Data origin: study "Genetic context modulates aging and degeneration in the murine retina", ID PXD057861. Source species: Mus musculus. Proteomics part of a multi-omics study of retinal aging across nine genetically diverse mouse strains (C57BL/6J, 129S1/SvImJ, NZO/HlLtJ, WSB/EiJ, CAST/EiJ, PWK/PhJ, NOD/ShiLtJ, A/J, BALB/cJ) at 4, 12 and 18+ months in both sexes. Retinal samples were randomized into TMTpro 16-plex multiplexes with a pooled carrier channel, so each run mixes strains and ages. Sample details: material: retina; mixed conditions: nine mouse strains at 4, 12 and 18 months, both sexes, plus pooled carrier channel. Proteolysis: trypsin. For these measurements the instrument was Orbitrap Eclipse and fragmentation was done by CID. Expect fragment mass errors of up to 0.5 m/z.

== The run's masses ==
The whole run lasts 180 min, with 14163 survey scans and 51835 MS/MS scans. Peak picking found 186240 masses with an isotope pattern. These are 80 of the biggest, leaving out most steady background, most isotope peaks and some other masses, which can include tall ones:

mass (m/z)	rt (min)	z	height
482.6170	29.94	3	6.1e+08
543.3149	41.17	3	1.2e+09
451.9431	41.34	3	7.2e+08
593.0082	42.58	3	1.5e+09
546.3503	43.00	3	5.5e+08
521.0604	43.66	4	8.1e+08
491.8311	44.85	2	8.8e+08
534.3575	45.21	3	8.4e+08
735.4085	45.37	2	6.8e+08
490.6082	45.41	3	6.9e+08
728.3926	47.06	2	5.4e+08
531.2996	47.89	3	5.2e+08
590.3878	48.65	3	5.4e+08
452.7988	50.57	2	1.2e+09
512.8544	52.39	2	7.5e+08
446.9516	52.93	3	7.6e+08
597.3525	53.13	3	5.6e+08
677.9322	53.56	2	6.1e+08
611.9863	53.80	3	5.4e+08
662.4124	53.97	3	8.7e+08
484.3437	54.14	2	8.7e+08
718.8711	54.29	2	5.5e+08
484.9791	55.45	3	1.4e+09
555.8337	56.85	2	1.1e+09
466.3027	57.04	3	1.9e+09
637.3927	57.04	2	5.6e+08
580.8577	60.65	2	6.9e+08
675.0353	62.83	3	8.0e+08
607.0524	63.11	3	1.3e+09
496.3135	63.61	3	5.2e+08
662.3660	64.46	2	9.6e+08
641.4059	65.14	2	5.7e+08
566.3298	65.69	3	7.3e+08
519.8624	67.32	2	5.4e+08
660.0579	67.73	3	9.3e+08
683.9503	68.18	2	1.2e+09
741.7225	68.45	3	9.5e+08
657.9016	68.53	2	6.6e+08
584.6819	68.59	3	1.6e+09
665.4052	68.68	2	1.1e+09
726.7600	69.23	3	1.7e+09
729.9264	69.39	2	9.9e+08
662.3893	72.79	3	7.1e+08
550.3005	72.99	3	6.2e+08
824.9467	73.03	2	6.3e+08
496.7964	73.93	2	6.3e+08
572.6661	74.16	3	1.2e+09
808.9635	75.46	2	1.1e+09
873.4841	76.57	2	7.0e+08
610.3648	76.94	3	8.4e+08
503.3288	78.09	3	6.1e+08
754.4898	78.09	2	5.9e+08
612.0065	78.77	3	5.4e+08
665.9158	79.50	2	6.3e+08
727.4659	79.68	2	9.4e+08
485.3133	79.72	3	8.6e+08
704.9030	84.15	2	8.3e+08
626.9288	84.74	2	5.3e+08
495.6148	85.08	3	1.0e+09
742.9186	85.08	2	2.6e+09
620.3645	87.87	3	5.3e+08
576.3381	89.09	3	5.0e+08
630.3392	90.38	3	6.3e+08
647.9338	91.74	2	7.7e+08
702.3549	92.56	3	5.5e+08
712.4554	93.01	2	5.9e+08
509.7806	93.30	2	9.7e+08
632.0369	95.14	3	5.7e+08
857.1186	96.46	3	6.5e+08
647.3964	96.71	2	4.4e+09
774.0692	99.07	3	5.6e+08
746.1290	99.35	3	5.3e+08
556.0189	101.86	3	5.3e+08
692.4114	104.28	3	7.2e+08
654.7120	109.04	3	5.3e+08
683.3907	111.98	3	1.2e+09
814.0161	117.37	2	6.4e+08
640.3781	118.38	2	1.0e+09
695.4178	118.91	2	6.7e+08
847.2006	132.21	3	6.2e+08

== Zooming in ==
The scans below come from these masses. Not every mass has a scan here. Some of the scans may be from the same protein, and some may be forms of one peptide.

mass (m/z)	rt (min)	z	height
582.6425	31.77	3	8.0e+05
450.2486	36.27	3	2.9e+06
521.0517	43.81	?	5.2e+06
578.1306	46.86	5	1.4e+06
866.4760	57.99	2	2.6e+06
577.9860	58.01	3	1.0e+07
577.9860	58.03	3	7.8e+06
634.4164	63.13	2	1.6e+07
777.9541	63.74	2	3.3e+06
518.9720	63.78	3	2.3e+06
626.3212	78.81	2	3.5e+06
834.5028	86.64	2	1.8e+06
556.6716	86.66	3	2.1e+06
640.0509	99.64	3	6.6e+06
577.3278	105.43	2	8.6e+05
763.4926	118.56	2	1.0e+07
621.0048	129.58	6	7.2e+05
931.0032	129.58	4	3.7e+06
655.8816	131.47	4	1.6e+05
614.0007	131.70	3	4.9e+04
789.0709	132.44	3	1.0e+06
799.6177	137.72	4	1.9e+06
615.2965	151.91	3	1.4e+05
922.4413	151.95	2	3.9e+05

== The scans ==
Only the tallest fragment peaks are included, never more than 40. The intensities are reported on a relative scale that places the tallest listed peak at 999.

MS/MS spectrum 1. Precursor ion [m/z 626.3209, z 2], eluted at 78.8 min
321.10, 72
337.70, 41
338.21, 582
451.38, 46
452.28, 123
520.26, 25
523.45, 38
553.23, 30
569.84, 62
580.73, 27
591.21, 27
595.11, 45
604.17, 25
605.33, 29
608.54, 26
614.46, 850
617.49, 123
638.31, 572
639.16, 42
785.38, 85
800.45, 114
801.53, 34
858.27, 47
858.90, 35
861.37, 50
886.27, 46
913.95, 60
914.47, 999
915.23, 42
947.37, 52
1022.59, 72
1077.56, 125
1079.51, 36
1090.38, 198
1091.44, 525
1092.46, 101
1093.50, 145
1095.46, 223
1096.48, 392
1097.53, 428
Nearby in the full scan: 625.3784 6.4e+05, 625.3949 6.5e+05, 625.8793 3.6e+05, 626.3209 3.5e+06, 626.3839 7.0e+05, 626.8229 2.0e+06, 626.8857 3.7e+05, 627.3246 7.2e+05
Proposed sequence: [TMTpro]-FADFEYR, probability 99%
Peak annotations:
321.10, 72 y2-NH3
337.70, 41 n/a
338.21, 582 y2
451.38, 46 n/a
452.28, 123 b1
520.26, 25 n/a
523.45, 38 b2
553.23, 30 n/a
569.84, 62 n/a
580.73, 27 n/a
591.21, 27 n/a
595.11, 45 n/a
604.17, 25 n/a
605.33, 29 n/a
608.54, 26 n/a
614.46, 850 y4
617.49, 123 precursor-H2O++
638.31, 572 b3
639.16, 42 b3 iso1
785.38, 85 b4
800.45, 114 y6
801.53, 34 y6 iso1
858.27, 47 n/a
858.90, 35 n/a
861.37, 50 n/a
886.27, 46 n/a
913.95, 60 n/a
914.47, 999 b5
915.23, 42 n/a
947.37, 52 n/a
1022.59, 72 n/a
1077.56, 125 b6
1079.51, 36 n/a
1090.38, 198 n/a
1091.44, 525 n/a
1092.46, 101 n/a
1093.50, 145 n/a
1095.46, 223 n/a
1096.48, 392 n/a
1097.53, 428 n/a

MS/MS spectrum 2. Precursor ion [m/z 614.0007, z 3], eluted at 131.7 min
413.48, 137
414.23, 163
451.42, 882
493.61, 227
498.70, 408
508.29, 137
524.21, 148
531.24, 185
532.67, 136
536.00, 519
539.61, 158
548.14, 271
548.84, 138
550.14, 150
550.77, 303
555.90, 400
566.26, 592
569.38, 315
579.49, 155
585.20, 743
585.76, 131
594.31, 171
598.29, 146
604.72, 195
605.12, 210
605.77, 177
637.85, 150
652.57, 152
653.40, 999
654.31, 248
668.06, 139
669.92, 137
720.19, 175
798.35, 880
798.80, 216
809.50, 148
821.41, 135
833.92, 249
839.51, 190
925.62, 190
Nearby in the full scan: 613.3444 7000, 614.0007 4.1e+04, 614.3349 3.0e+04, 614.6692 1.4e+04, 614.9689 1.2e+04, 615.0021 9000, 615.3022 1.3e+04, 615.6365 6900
Proposed sequence: [Acetyl]-MAPSQLALFSVSDK[TMTpro], probability 99%
Peak annotations:
413.48, 137 n/a
414.23, 163 n/a
451.42, 882 y1
493.61, 227 n/a
498.70, 408 n/a
508.29, 137 n/a
524.21, 148 n/a
531.24, 185 n/a
532.67, 136 n/a
536.00, 519 b10-H2O++
539.61, 158 n/a
548.14, 271 n/a
548.84, 138 n/a
550.14, 150 n/a
550.77, 303 y7++
555.90, 400 n/a
566.26, 592 y2
569.38, 315 n/a
579.49, 155 n/a
585.20, 743 n/a
585.76, 131 n/a
594.31, 171 b11++
598.29, 146 n/a
604.72, 195 n/a
605.12, 210 n/a
605.77, 177 n/a
637.85, 150 b12++
652.57, 152 n/a
653.40, 999 y3
654.31, 248 y3 iso1
668.06, 139 n/a
669.92, 137 n/a
720.19, 175 n/a
798.35, 880 y12++
798.80, 216 n/a
809.50, 148 n/a
821.41, 135 y5-H2O
833.92, 249 y13++
839.51, 190 y5
925.62, 190 n/a

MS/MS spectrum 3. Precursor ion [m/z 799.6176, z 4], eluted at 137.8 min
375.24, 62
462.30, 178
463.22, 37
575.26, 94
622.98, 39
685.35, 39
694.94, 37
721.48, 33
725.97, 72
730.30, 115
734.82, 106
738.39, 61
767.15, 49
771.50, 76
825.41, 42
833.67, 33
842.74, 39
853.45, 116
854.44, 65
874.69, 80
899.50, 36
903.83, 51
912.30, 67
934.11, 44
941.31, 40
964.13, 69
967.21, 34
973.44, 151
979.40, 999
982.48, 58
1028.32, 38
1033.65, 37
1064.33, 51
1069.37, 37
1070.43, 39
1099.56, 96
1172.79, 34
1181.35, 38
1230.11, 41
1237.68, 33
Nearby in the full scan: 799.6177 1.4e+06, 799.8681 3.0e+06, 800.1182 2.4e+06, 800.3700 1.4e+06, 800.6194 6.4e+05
Proposed sequence: [Acetyl]-AFPVDLLDNC[Carbamidomethyl]THEELENSSEDYLSSLR, probability 90%
Peak annotations:
375.24, 62 y3
462.30, 178 y4
463.22, 37 y4 iso1
575.26, 94 y5
622.98, 39 n/a
685.35, 39 b6
694.94, 37 n/a
721.48, 33 y6-NH3
725.97, 72 n/a
730.30, 115 n/a
734.82, 106 n/a
738.39, 61 y6
767.15, 49 n/a
771.50, 76 n/a
825.41, 42 n/a
833.67, 33 n/a
842.74, 39 n/a
853.45, 116 y7
854.44, 65 y7 iso1
874.69, 80 n/a
899.50, 36 n/a
903.83, 51 n/a
912.30, 67 n/a
934.11, 44 n/a
941.31, 40 n/a
964.13, 69 n/a
967.21, 34 n/a
973.44, 151 y25-H2O+++ or y25-NH3+++
979.40, 999 y25+++
982.48, 58 y8
1028.32, 38 n/a
1033.65, 37 n/a
1064.33, 51 n/a
1069.37, 37 y9
1070.43, 39 n/a
1099.56, 96 n/a
1172.79, 34 n/a
1181.35, 38 n/a
1230.11, 41 n/a
1237.68, 33 n/a

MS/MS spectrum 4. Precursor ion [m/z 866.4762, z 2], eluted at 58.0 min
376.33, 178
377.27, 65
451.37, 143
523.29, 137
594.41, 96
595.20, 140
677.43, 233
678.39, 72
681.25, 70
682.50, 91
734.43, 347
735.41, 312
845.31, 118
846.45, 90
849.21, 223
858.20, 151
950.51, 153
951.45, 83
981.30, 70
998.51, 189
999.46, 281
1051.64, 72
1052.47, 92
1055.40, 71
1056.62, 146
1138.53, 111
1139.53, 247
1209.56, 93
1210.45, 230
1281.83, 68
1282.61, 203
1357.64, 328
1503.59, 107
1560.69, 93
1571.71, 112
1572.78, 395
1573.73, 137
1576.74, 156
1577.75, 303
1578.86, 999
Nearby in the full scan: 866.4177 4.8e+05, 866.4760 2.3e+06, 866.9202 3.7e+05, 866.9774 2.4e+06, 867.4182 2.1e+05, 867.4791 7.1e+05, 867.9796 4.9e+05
Proposed sequence: [TMTpro]-AFASTSEGPEK[TMTpro], probability 99%
Peak annotations:
376.33, 178 b1
377.27, 65 b1 iso1
451.37, 143 y1
523.29, 137 b2
594.41, 96 b3
595.20, 140 n/a
677.43, 233 y3
678.39, 72 y3 iso1
681.25, 70 b4
682.50, 91 n/a
734.43, 347 y4
735.41, 312 n/a
845.31, 118 n/a
846.45, 90 n/a
849.21, 223 n/a
858.20, 151 n/a
950.51, 153 y6
951.45, 83 y6 iso1
981.30, 70 n/a
998.51, 189 b7
999.46, 281 n/a
1051.64, 72 y7
1052.47, 92 n/a
1055.40, 71 b8
1056.62, 146 n/a
1138.53, 111 y8
1139.53, 247 n/a
1209.56, 93 y9
1210.45, 230 n/a
1281.83, 68 b10
1282.61, 203 n/a
1357.64, 328 n/a
1503.59, 107 n/a
1560.69, 93 n/a
1571.71, 112 n/a
1572.78, 395 n/a
1573.73, 137 n/a
1576.74, 156 n/a
1577.75, 303 n/a
1578.86, 999 n/a

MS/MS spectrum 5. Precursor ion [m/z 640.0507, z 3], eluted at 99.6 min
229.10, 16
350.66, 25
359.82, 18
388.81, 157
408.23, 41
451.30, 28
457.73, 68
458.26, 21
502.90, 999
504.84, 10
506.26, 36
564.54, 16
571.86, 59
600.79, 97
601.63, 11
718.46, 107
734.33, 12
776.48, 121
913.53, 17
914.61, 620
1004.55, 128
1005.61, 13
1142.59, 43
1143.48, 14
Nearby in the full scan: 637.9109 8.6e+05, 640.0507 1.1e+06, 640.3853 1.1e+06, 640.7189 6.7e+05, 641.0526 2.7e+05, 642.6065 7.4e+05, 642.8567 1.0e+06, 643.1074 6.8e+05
Proposed sequence: [TMTpro]-LQTAPVPMPDLK[TMTpro], probability 90%
Peak annotations:
229.10, 16 n/a
350.66, 25 n/a
359.82, 18 n/a
388.81, 157 y4++
408.23, 41 b5++
451.30, 28 y1
457.73, 68 b6++
458.26, 21 n/a
502.90, 999 y6++
504.84, 10 n/a
506.26, 36 b7++
564.54, 16 n/a
571.86, 59 b8++
600.79, 97 y8++
601.63, 11 n/a
718.46, 107 b4
734.33, 12 n/a
776.48, 121 y4
913.53, 17 n/a
914.61, 620 b6
1004.55, 128 y6
1005.61, 13 y6 iso1
1142.59, 43 b8
1143.48, 14 b8 iso1

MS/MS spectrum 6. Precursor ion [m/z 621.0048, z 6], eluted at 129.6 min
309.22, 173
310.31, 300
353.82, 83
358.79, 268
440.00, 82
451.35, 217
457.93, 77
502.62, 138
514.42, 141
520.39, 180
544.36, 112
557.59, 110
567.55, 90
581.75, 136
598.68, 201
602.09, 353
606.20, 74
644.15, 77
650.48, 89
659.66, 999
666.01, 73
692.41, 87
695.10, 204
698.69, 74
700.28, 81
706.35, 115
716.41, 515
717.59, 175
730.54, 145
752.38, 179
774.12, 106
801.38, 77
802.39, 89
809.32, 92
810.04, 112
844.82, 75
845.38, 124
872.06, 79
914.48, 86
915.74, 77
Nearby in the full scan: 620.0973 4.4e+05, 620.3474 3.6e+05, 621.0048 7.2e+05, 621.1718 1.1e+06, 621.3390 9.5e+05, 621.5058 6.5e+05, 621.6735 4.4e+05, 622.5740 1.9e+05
Proposed sequence: [TMTpro]-GASPVPESSLTADLLSVDAFAAPSPASTASPAK[TMTpro], probability 90%
Peak annotations:
309.22, 173 n/a
310.31, 300 y3++
353.82, 83 y4++
358.79, 268 n/a
440.00, 82 y6++
451.35, 217 y1
457.93, 77 n/a
502.62, 138 n/a
514.42, 141 n/a
520.39, 180 b3
544.36, 112 n/a
557.59, 110 n/a
567.55, 90 y9++
581.75, 136 n/a
598.68, 201 n/a
602.09, 353 n/a
606.20, 74 n/a
644.15, 77 n/a
650.48, 89 n/a
659.66, 999 y11++
666.01, 73 b11++
692.41, 87 n/a
695.10, 204 y12++
698.69, 74 n/a
700.28, 81 n/a
706.35, 115 y4
716.41, 515 b5
717.59, 175 b5 iso1
730.54, 145 y13++
752.38, 179 n/a
774.12, 106 n/a
801.38, 77 n/a
802.39, 89 n/a
809.32, 92 n/a
810.04, 112 n/a
844.82, 75 n/a
845.38, 124 n/a
872.06, 79 b15++
914.48, 86 n/a
915.74, 77 b16++

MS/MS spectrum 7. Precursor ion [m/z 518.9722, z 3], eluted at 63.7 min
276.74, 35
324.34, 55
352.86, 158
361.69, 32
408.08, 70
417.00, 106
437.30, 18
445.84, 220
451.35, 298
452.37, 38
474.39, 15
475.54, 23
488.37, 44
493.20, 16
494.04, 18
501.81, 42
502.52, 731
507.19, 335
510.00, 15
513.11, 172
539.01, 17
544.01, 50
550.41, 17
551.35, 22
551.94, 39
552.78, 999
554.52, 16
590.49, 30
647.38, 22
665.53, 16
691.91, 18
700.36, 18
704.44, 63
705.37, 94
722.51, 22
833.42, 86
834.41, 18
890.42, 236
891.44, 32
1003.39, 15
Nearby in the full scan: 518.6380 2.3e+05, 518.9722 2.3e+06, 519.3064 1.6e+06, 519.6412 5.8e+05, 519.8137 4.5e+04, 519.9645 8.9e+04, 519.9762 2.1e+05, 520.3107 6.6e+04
Proposed sequence: [TMTpro]-GLDDQGLTK[TMTpro], probability 99%
Peak annotations:
276.74, 35 y2++
324.34, 55 n/a
352.86, 158 y4-H2O++ or b4++
361.69, 32 y4++
408.08, 70 n/a
417.00, 106 y5-H2O++ or b5++
437.30, 18 n/a
445.84, 220 b6++
451.35, 298 y1
452.37, 38 y1 iso1
474.39, 15 n/a
475.54, 23 n/a
488.37, 44 n/a
493.20, 16 n/a
494.04, 18 n/a
501.81, 42 n/a
502.52, 731 b7++
507.19, 335 n/a
510.00, 15 n/a
513.11, 172 precursor-H2O+++
539.01, 17 n/a
544.01, 50 b8-H2O++
550.41, 17 n/a
551.35, 22 n/a
551.94, 39 n/a
552.78, 999 b8++
554.52, 16 n/a
590.49, 30 b3
647.38, 22 y3-H2O
665.53, 16 n/a
691.91, 18 n/a
700.36, 18 n/a
704.44, 63 y4-H2O
705.37, 94 b4
722.51, 22 y4
833.42, 86 b5
834.41, 18 b5 iso1
890.42, 236 b6
891.44, 32 b6 iso1
1003.39, 15 n/a

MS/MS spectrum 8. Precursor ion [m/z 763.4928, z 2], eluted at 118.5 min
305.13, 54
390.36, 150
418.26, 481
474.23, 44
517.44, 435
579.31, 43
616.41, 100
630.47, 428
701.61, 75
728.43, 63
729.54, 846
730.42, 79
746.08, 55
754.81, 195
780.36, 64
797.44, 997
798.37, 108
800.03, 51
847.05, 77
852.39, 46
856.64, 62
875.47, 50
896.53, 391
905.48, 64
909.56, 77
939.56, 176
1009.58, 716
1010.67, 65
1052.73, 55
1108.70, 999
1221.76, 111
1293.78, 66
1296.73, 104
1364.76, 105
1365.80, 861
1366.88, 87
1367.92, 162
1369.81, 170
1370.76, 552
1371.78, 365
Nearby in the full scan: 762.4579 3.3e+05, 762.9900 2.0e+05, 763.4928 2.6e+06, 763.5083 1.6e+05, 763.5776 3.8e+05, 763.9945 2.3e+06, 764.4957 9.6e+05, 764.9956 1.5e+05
Proposed sequence: unknown

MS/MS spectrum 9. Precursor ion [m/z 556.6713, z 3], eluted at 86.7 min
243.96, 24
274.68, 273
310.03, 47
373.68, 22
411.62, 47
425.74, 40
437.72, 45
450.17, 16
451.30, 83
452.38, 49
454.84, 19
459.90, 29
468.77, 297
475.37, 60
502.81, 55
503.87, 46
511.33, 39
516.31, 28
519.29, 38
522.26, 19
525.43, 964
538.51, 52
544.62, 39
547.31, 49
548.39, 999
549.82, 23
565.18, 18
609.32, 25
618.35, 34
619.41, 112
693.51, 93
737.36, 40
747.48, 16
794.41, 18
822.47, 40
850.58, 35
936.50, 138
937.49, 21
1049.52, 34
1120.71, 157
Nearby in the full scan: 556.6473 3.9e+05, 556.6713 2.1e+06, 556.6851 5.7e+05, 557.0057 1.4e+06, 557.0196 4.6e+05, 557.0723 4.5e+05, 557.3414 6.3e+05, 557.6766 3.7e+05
Proposed sequence: [TMTpro]-FLQENLAPK[TMTpro], probability 99%
Peak annotations:
243.96, 24 n/a
274.68, 273 y2++
310.03, 47 n/a
373.68, 22 n/a
411.62, 47 n/a
425.74, 40 n/a
437.72, 45 n/a
450.17, 16 n/a
451.30, 83 y1
452.38, 49 n/a
454.84, 19 n/a
459.90, 29 b5-H2O++
468.77, 297 b5++
475.37, 60 n/a
502.81, 55 n/a
503.87, 46 n/a
511.33, 39 n/a
516.31, 28 b6-H2O++
519.29, 38 n/a
522.26, 19 n/a
525.43, 964 b6++
538.51, 52 n/a
544.62, 39 n/a
547.31, 49 b2-H2O
548.39, 999 y2
549.82, 23 n/a
565.18, 18 n/a
609.32, 25 n/a
618.35, 34 n/a
619.41, 112 y3
693.51, 93 b3
737.36, 40 n/a
747.48, 16 n/a
794.41, 18 n/a
822.47, 40 b4
850.58, 35 n/a
936.50, 138 b5
937.49, 21 b5 iso1
1049.52, 34 b6
1120.71, 157 b7

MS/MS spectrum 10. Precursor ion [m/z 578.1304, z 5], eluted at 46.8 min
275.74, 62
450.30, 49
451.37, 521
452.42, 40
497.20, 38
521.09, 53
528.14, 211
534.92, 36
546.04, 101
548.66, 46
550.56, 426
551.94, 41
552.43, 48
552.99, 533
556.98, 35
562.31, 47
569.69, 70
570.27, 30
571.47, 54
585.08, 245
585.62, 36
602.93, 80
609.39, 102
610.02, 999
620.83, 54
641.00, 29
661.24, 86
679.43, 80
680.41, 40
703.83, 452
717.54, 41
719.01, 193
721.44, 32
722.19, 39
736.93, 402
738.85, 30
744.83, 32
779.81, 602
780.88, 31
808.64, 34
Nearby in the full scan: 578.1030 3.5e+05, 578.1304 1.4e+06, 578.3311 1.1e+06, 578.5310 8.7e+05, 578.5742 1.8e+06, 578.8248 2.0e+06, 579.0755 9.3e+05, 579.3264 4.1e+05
Proposed sequence: [TMTpro]-C[Carbamidomethyl]GSLGNIHHK[TMTpro]PGGGQVEVK[TMTpro], probability 99%
Peak annotations:
275.74, 62 n/a
450.30, 49 n/a
451.37, 521 y1
452.42, 40 y1 iso1
497.20, 38 n/a
521.09, 53 n/a
528.14, 211 n/a
534.92, 36 n/a
546.04, 101 n/a
548.66, 46 n/a
550.56, 426 y2
551.94, 41 n/a
552.43, 48 n/a
552.99, 533 n/a
556.98, 35 n/a
562.31, 47 n/a
569.69, 70 n/a
570.27, 30 n/a
571.47, 54 n/a
585.08, 245 n/a
585.62, 36 n/a
602.93, 80 n/a
609.39, 102 b3
610.02, 999 n/a
620.83, 54 n/a
641.00, 29 b9++
661.24, 86 b14+++
679.43, 80 y3
680.41, 40 y3 iso1
703.83, 452 y14+++ or b15+++
717.54, 41 n/a
719.01, 193 n/a
721.44, 32 n/a
722.19, 39 n/a
736.93, 402 b16+++
738.85, 30 n/a
744.83, 32 n/a
779.81, 602 b17+++ or b5
780.88, 31 n/a
808.64, 34 n/a

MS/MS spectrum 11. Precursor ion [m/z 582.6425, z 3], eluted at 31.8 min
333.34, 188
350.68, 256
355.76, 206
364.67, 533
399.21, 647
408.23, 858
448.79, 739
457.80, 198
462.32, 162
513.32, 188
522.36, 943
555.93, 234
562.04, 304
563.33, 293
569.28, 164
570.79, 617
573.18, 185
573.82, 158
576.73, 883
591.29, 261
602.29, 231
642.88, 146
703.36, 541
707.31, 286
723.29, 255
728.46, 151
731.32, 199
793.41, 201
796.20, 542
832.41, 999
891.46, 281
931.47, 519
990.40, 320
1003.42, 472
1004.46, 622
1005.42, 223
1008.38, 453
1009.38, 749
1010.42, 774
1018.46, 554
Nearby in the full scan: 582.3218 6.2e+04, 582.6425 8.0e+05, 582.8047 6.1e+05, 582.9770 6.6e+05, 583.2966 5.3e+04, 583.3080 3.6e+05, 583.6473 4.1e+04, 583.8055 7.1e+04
Proposed sequence: [TMTpro]-QGTHSVEIQEASR, probability 99%
Peak annotations:
333.34, 188 n/a
350.68, 256 n/a
355.76, 206 n/a
364.67, 533 b4++
399.21, 647 n/a
408.23, 858 b5++
448.79, 739 n/a
457.80, 198 n/a
462.32, 162 a2 or y4
513.32, 188 b7-H2O++
522.36, 943 b7++
555.93, 234 n/a
562.04, 304 n/a
563.33, 293 a3
569.28, 164 y10-H2O++
570.79, 617 n/a
573.18, 185 y5-NH3 or b3-H2O
573.82, 158 n/a
576.73, 883 precursor-H2O+++
591.29, 261 b3
602.29, 231 n/a
642.88, 146 b9++
703.36, 541 y6
707.31, 286 b10++
723.29, 255 n/a
728.46, 151 b4
731.32, 199 n/a
793.41, 201 n/a
796.20, 542 n/a
832.41, 999 y7
891.46, 281 n/a
931.47, 519 y8
990.40, 320 n/a
1003.42, 472 n/a
1004.46, 622 n/a
1005.42, 223 n/a
1008.38, 453 n/a
1009.38, 749 n/a
1010.42, 774 n/a
1018.46, 554 y9

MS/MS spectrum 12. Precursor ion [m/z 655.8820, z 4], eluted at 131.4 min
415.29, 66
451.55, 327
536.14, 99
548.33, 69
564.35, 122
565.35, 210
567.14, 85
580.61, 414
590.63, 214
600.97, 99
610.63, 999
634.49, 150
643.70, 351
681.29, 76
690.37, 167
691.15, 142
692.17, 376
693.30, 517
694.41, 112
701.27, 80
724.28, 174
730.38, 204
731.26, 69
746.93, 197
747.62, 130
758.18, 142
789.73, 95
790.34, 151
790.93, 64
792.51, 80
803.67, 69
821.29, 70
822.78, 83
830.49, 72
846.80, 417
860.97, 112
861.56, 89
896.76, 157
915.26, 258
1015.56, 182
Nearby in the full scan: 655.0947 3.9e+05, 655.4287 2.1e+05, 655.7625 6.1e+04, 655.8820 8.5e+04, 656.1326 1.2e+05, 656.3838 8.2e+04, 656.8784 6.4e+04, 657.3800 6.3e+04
Proposed sequence: [TMTpro]-YVYVADILAHEIHVLEK[TMTpro], probability 99%
Peak annotations:
415.29, 66 b4++
451.55, 327 y1
536.14, 99 y11+++
548.33, 69 n/a
564.35, 122 n/a
565.35, 210 n/a
567.14, 85 n/a
580.61, 414 y2
590.63, 214 n/a
600.97, 99 n/a
610.63, 999 b13+++
634.49, 150 n/a
643.70, 351 b14+++
681.29, 76 n/a
690.37, 167 y9++
691.15, 142 n/a
692.17, 376 n/a
693.30, 517 y3
694.41, 112 y3 iso1
701.27, 80 n/a
724.28, 174 b16+++
730.38, 204 b3
731.26, 69 b3 iso1
746.93, 197 y10++
747.62, 130 n/a
758.18, 142 n/a
789.73, 95 n/a
790.34, 151 b11++
790.93, 64 n/a
792.51, 80 y4
803.67, 69 y11++
821.29, 70 n/a
822.78, 83 n/a
830.49, 72 n/a
846.80, 417 b12++
860.97, 112 y12++
861.56, 89 n/a
896.76, 157 y13++
915.26, 258 b13++
1015.56, 182 b6

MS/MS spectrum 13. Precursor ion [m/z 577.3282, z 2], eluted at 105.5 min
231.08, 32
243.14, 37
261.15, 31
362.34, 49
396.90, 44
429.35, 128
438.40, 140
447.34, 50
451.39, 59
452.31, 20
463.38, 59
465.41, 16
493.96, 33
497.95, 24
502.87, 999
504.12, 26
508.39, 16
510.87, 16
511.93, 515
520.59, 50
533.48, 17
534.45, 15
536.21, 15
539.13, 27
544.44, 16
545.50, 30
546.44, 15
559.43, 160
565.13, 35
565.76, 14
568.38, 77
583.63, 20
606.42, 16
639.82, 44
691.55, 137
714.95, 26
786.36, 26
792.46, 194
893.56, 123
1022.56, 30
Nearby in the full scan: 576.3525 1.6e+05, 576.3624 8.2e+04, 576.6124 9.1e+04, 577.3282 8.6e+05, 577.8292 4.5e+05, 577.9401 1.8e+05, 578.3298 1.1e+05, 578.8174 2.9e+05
Proposed sequence: [TMTpro]-C[Carbamidomethyl]LLTTEL, probability 98%
Peak annotations:
231.08, 32 n/a
243.14, 37 y2-H2O
261.15, 31 y2
362.34, 49 y3
396.90, 44 n/a
429.35, 128 n/a
438.40, 140 n/a
447.34, 50 n/a
451.39, 59 n/a
452.31, 20 n/a
463.38, 59 y4
465.41, 16 n/a
493.96, 33 n/a
497.95, 24 n/a
502.87, 999 n/a
504.12, 26 n/a
508.39, 16 n/a
510.87, 16 n/a
511.93, 515 n/a
520.59, 50 n/a
533.48, 17 n/a
534.45, 15 n/a
536.21, 15 n/a
539.13, 27 n/a
544.44, 16 n/a
545.50, 30 n/a
546.44, 15 n/a
559.43, 160 n/a
565.13, 35 n/a
565.76, 14 n/a
568.38, 77 precursor-H2O++
583.63, 20 n/a
606.42, 16 n/a
639.82, 44 n/a
691.55, 137 b3
714.95, 26 n/a
786.36, 26 n/a
792.46, 194 b4
893.56, 123 b5
1022.56, 30 b6

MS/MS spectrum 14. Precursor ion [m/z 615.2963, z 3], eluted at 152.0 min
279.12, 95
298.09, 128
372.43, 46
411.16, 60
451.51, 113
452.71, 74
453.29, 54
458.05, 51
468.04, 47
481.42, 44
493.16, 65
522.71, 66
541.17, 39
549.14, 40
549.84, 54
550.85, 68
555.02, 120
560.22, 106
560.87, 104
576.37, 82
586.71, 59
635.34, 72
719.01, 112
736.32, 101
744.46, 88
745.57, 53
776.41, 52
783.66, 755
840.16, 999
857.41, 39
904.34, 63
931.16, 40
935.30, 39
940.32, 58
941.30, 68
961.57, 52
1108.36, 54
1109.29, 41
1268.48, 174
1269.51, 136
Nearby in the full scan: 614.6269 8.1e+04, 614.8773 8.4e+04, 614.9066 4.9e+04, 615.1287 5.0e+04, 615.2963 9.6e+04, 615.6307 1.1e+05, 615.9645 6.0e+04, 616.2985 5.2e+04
Proposed sequence: [TMTpro]-YYLC[Carbamidomethyl]GFC[Carbamidomethyl]PAELF, probability 90%
Peak annotations:
279.12, 95 y2
298.09, 128 n/a
372.43, 46 n/a
411.16, 60 n/a
451.51, 113 n/a
452.71, 74 n/a
453.29, 54 n/a
458.05, 51 n/a
468.04, 47 b1
481.42, 44 n/a
493.16, 65 n/a
522.71, 66 n/a
541.17, 39 n/a
549.14, 40 n/a
549.84, 54 n/a
550.85, 68 n/a
555.02, 120 b6++
560.22, 106 n/a
560.87, 104 n/a
576.37, 82 y5
586.71, 59 n/a
635.34, 72 n/a
719.01, 112 b9++
736.32, 101 y6
744.46, 88 b3
745.57, 53 b3 iso1
776.41, 52 n/a
783.66, 755 b10++
840.16, 999 b11++
857.41, 39 n/a
904.34, 63 b4
931.16, 40 n/a
935.30, 39 n/a
940.32, 58 y8
941.30, 68 n/a
961.57, 52 b5
1108.36, 54 b6
1109.29, 41 b6 iso1
1268.48, 174 b7
1269.51, 136 b7 iso1

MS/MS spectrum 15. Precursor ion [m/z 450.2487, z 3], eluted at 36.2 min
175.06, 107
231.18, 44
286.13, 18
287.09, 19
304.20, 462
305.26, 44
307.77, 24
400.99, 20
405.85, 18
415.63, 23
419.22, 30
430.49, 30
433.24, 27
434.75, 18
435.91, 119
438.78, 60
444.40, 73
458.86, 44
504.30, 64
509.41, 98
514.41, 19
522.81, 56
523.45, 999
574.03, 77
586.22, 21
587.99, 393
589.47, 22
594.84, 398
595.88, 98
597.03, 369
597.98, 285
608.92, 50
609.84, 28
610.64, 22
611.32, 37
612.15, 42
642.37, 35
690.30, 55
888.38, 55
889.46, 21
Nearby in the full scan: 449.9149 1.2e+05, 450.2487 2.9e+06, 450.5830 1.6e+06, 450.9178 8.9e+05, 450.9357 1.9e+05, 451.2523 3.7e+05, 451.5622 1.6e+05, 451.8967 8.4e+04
Proposed sequence: [TMTpro]-RPTWAEER, probability 99%
Peak annotations:
175.06, 107 y1
231.18, 44 b1++
286.13, 18 n/a
287.09, 19 n/a
304.20, 462 y2
305.26, 44 n/a
307.77, 24 n/a
400.99, 20 n/a
405.85, 18 n/a
415.63, 23 n/a
419.22, 30 n/a
430.49, 30 n/a
433.24, 27 n/a
434.75, 18 n/a
435.91, 119 y7-H2O++
438.78, 60 n/a
444.40, 73 n/a
458.86, 44 b5++
504.30, 64 y4
509.41, 98 n/a
514.41, 19 n/a
522.81, 56 n/a
523.45, 999 b6++
574.03, 77 n/a
586.22, 21 n/a
587.99, 393 b7++
589.47, 22 n/a
594.84, 398 n/a
595.88, 98 n/a
597.03, 369 n/a
597.98, 285 n/a
608.92, 50 n/a
609.84, 28 n/a
610.64, 22 n/a
611.32, 37 n/a
612.15, 42 n/a
642.37, 35 b3-NH3
690.30, 55 y5
888.38, 55 y7
889.46, 21 y7 iso1

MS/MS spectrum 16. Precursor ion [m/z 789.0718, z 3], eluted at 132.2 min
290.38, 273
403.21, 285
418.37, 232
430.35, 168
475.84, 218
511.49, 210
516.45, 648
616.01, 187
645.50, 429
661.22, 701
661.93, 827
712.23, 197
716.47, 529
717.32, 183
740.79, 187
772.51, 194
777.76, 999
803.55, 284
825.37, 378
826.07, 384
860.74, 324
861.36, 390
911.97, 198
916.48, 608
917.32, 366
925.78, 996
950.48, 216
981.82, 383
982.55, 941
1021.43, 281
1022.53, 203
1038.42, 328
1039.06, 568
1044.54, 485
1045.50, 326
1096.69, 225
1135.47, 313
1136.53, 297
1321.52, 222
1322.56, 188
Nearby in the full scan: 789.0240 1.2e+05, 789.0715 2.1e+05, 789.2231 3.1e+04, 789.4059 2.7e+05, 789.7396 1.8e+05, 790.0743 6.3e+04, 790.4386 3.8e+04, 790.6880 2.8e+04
Proposed sequence: [TMTpro]-LGPAC[Carbamidomethyl]FANWQEAAELLDR, probability 99%
Peak annotations:
290.38, 273 y2
403.21, 285 y3
418.37, 232 b1
430.35, 168 n/a
475.84, 218 b6++
511.49, 210 b7++
516.45, 648 y4
616.01, 187 y10++
645.50, 429 y5
661.22, 701 b9++
661.93, 827 n/a
712.23, 197 n/a
716.47, 529 y6
717.32, 183 y6 iso1
740.79, 187 n/a
772.51, 194 n/a
777.76, 999 n/a
803.55, 284 b5
825.37, 378 b12++
826.07, 384 n/a
860.74, 324 n/a
861.36, 390 b13++
911.97, 198 n/a
916.48, 608 y8
917.32, 366 y8 iso1
925.78, 996 b14++
950.48, 216 b6
981.82, 383 b15++
982.55, 941 n/a
1021.43, 281 b7
1022.53, 203 b7 iso1
1038.42, 328 b16++
1039.06, 568 n/a
1044.54, 485 y9
1045.50, 326 y9 iso1
1096.69, 225 n/a
1135.47, 313 b8
1136.53, 297 n/a
1321.52, 222 b9
1322.56, 188 b9 iso1

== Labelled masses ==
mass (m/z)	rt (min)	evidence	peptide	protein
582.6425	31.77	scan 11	[TMTpro]-QGTHSVEIQEASR	Rp1l1
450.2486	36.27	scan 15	[TMTpro]-RPTWAEER	Lsm14a
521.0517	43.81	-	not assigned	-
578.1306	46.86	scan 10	[TMTpro]-C[Carbamidomethyl]GSLGNIHHK[TMTpro]PGGGQVEVK[TMTpro]	Mapt
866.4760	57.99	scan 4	[TMTpro]-AFASTSEGPEK[TMTpro]	Fam169a
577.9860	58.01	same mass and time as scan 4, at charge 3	[TMTpro]-AFASTSEGPEK[TMTpro]	Fam169a
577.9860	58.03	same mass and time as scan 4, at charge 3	[TMTpro]-AFASTSEGPEK[TMTpro]	Fam169a
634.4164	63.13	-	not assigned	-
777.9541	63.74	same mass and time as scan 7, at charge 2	[TMTpro]-GLDDQGLTK[TMTpro]	Ptbp2
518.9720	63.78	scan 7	[TMTpro]-GLDDQGLTK[TMTpro]	Ptbp2
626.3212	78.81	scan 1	[TMTpro]-FADFEYR	Lsm14a
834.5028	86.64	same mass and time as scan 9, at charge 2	[TMTpro]-FLQENLAPK[TMTpro]	Ivd
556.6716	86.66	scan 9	[TMTpro]-FLQENLAPK[TMTpro]	Ivd
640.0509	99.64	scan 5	[TMTpro]-LQTAPVPMPDLK[TMTpro]	Mapt
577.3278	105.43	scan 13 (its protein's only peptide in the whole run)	[TMTpro]-C[Carbamidomethyl]LLTTEL	Epb41l5 (rests on one peptide)
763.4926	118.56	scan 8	not assigned	-
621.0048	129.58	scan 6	[TMTpro]-GASPVPESSLTADLLSVDAFAAPSPASTASPAK[TMTpro]	Snap91
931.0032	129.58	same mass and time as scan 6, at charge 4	[TMTpro]-GASPVPESSLTADLLSVDAFAAPSPASTASPAK[TMTpro]	Snap91
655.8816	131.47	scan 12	[TMTpro]-YVYVADILAHEIHVLEK[TMTpro]	Pon2
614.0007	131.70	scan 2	[Acetyl]-MAPSQLALFSVSDK[TMTpro]	Atic
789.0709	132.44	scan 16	[TMTpro]-LGPAC[Carbamidomethyl]FANWQEAAELLDR	Nxnl1
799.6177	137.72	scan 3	[Acetyl]-AFPVDLLDNC[Carbamidomethyl]THEELENSSEDYLSSLR	Fam169a
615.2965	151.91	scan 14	[TMTpro]-YYLC[Carbamidomethyl]GFC[Carbamidomethyl]PAELF	Luc7l3
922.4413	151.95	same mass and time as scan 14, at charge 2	[TMTpro]-YYLC[Carbamidomethyl]GFC[Carbamidomethyl]PAELF	Luc7l3

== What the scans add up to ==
- Scans 1 and 15: 2 peptides of Protein LSM14 homolog A (Lsm14a, Q8K2F8). These scans cover residues 381-388 and 449-455 of its 462 residues.
- Scans 3 and 4: 2 peptides of Soluble lamin-associated protein of 75 kDa (Fam169a, Q5XG69). These scans cover residues 2-28 and 309-319 of its 665 residues.
- Scans 5 and 10: 2 peptides of Microtubule-associated protein tau (Mapt, P10637). These scans cover residues 535-546 and 614-632 of its 733 residues.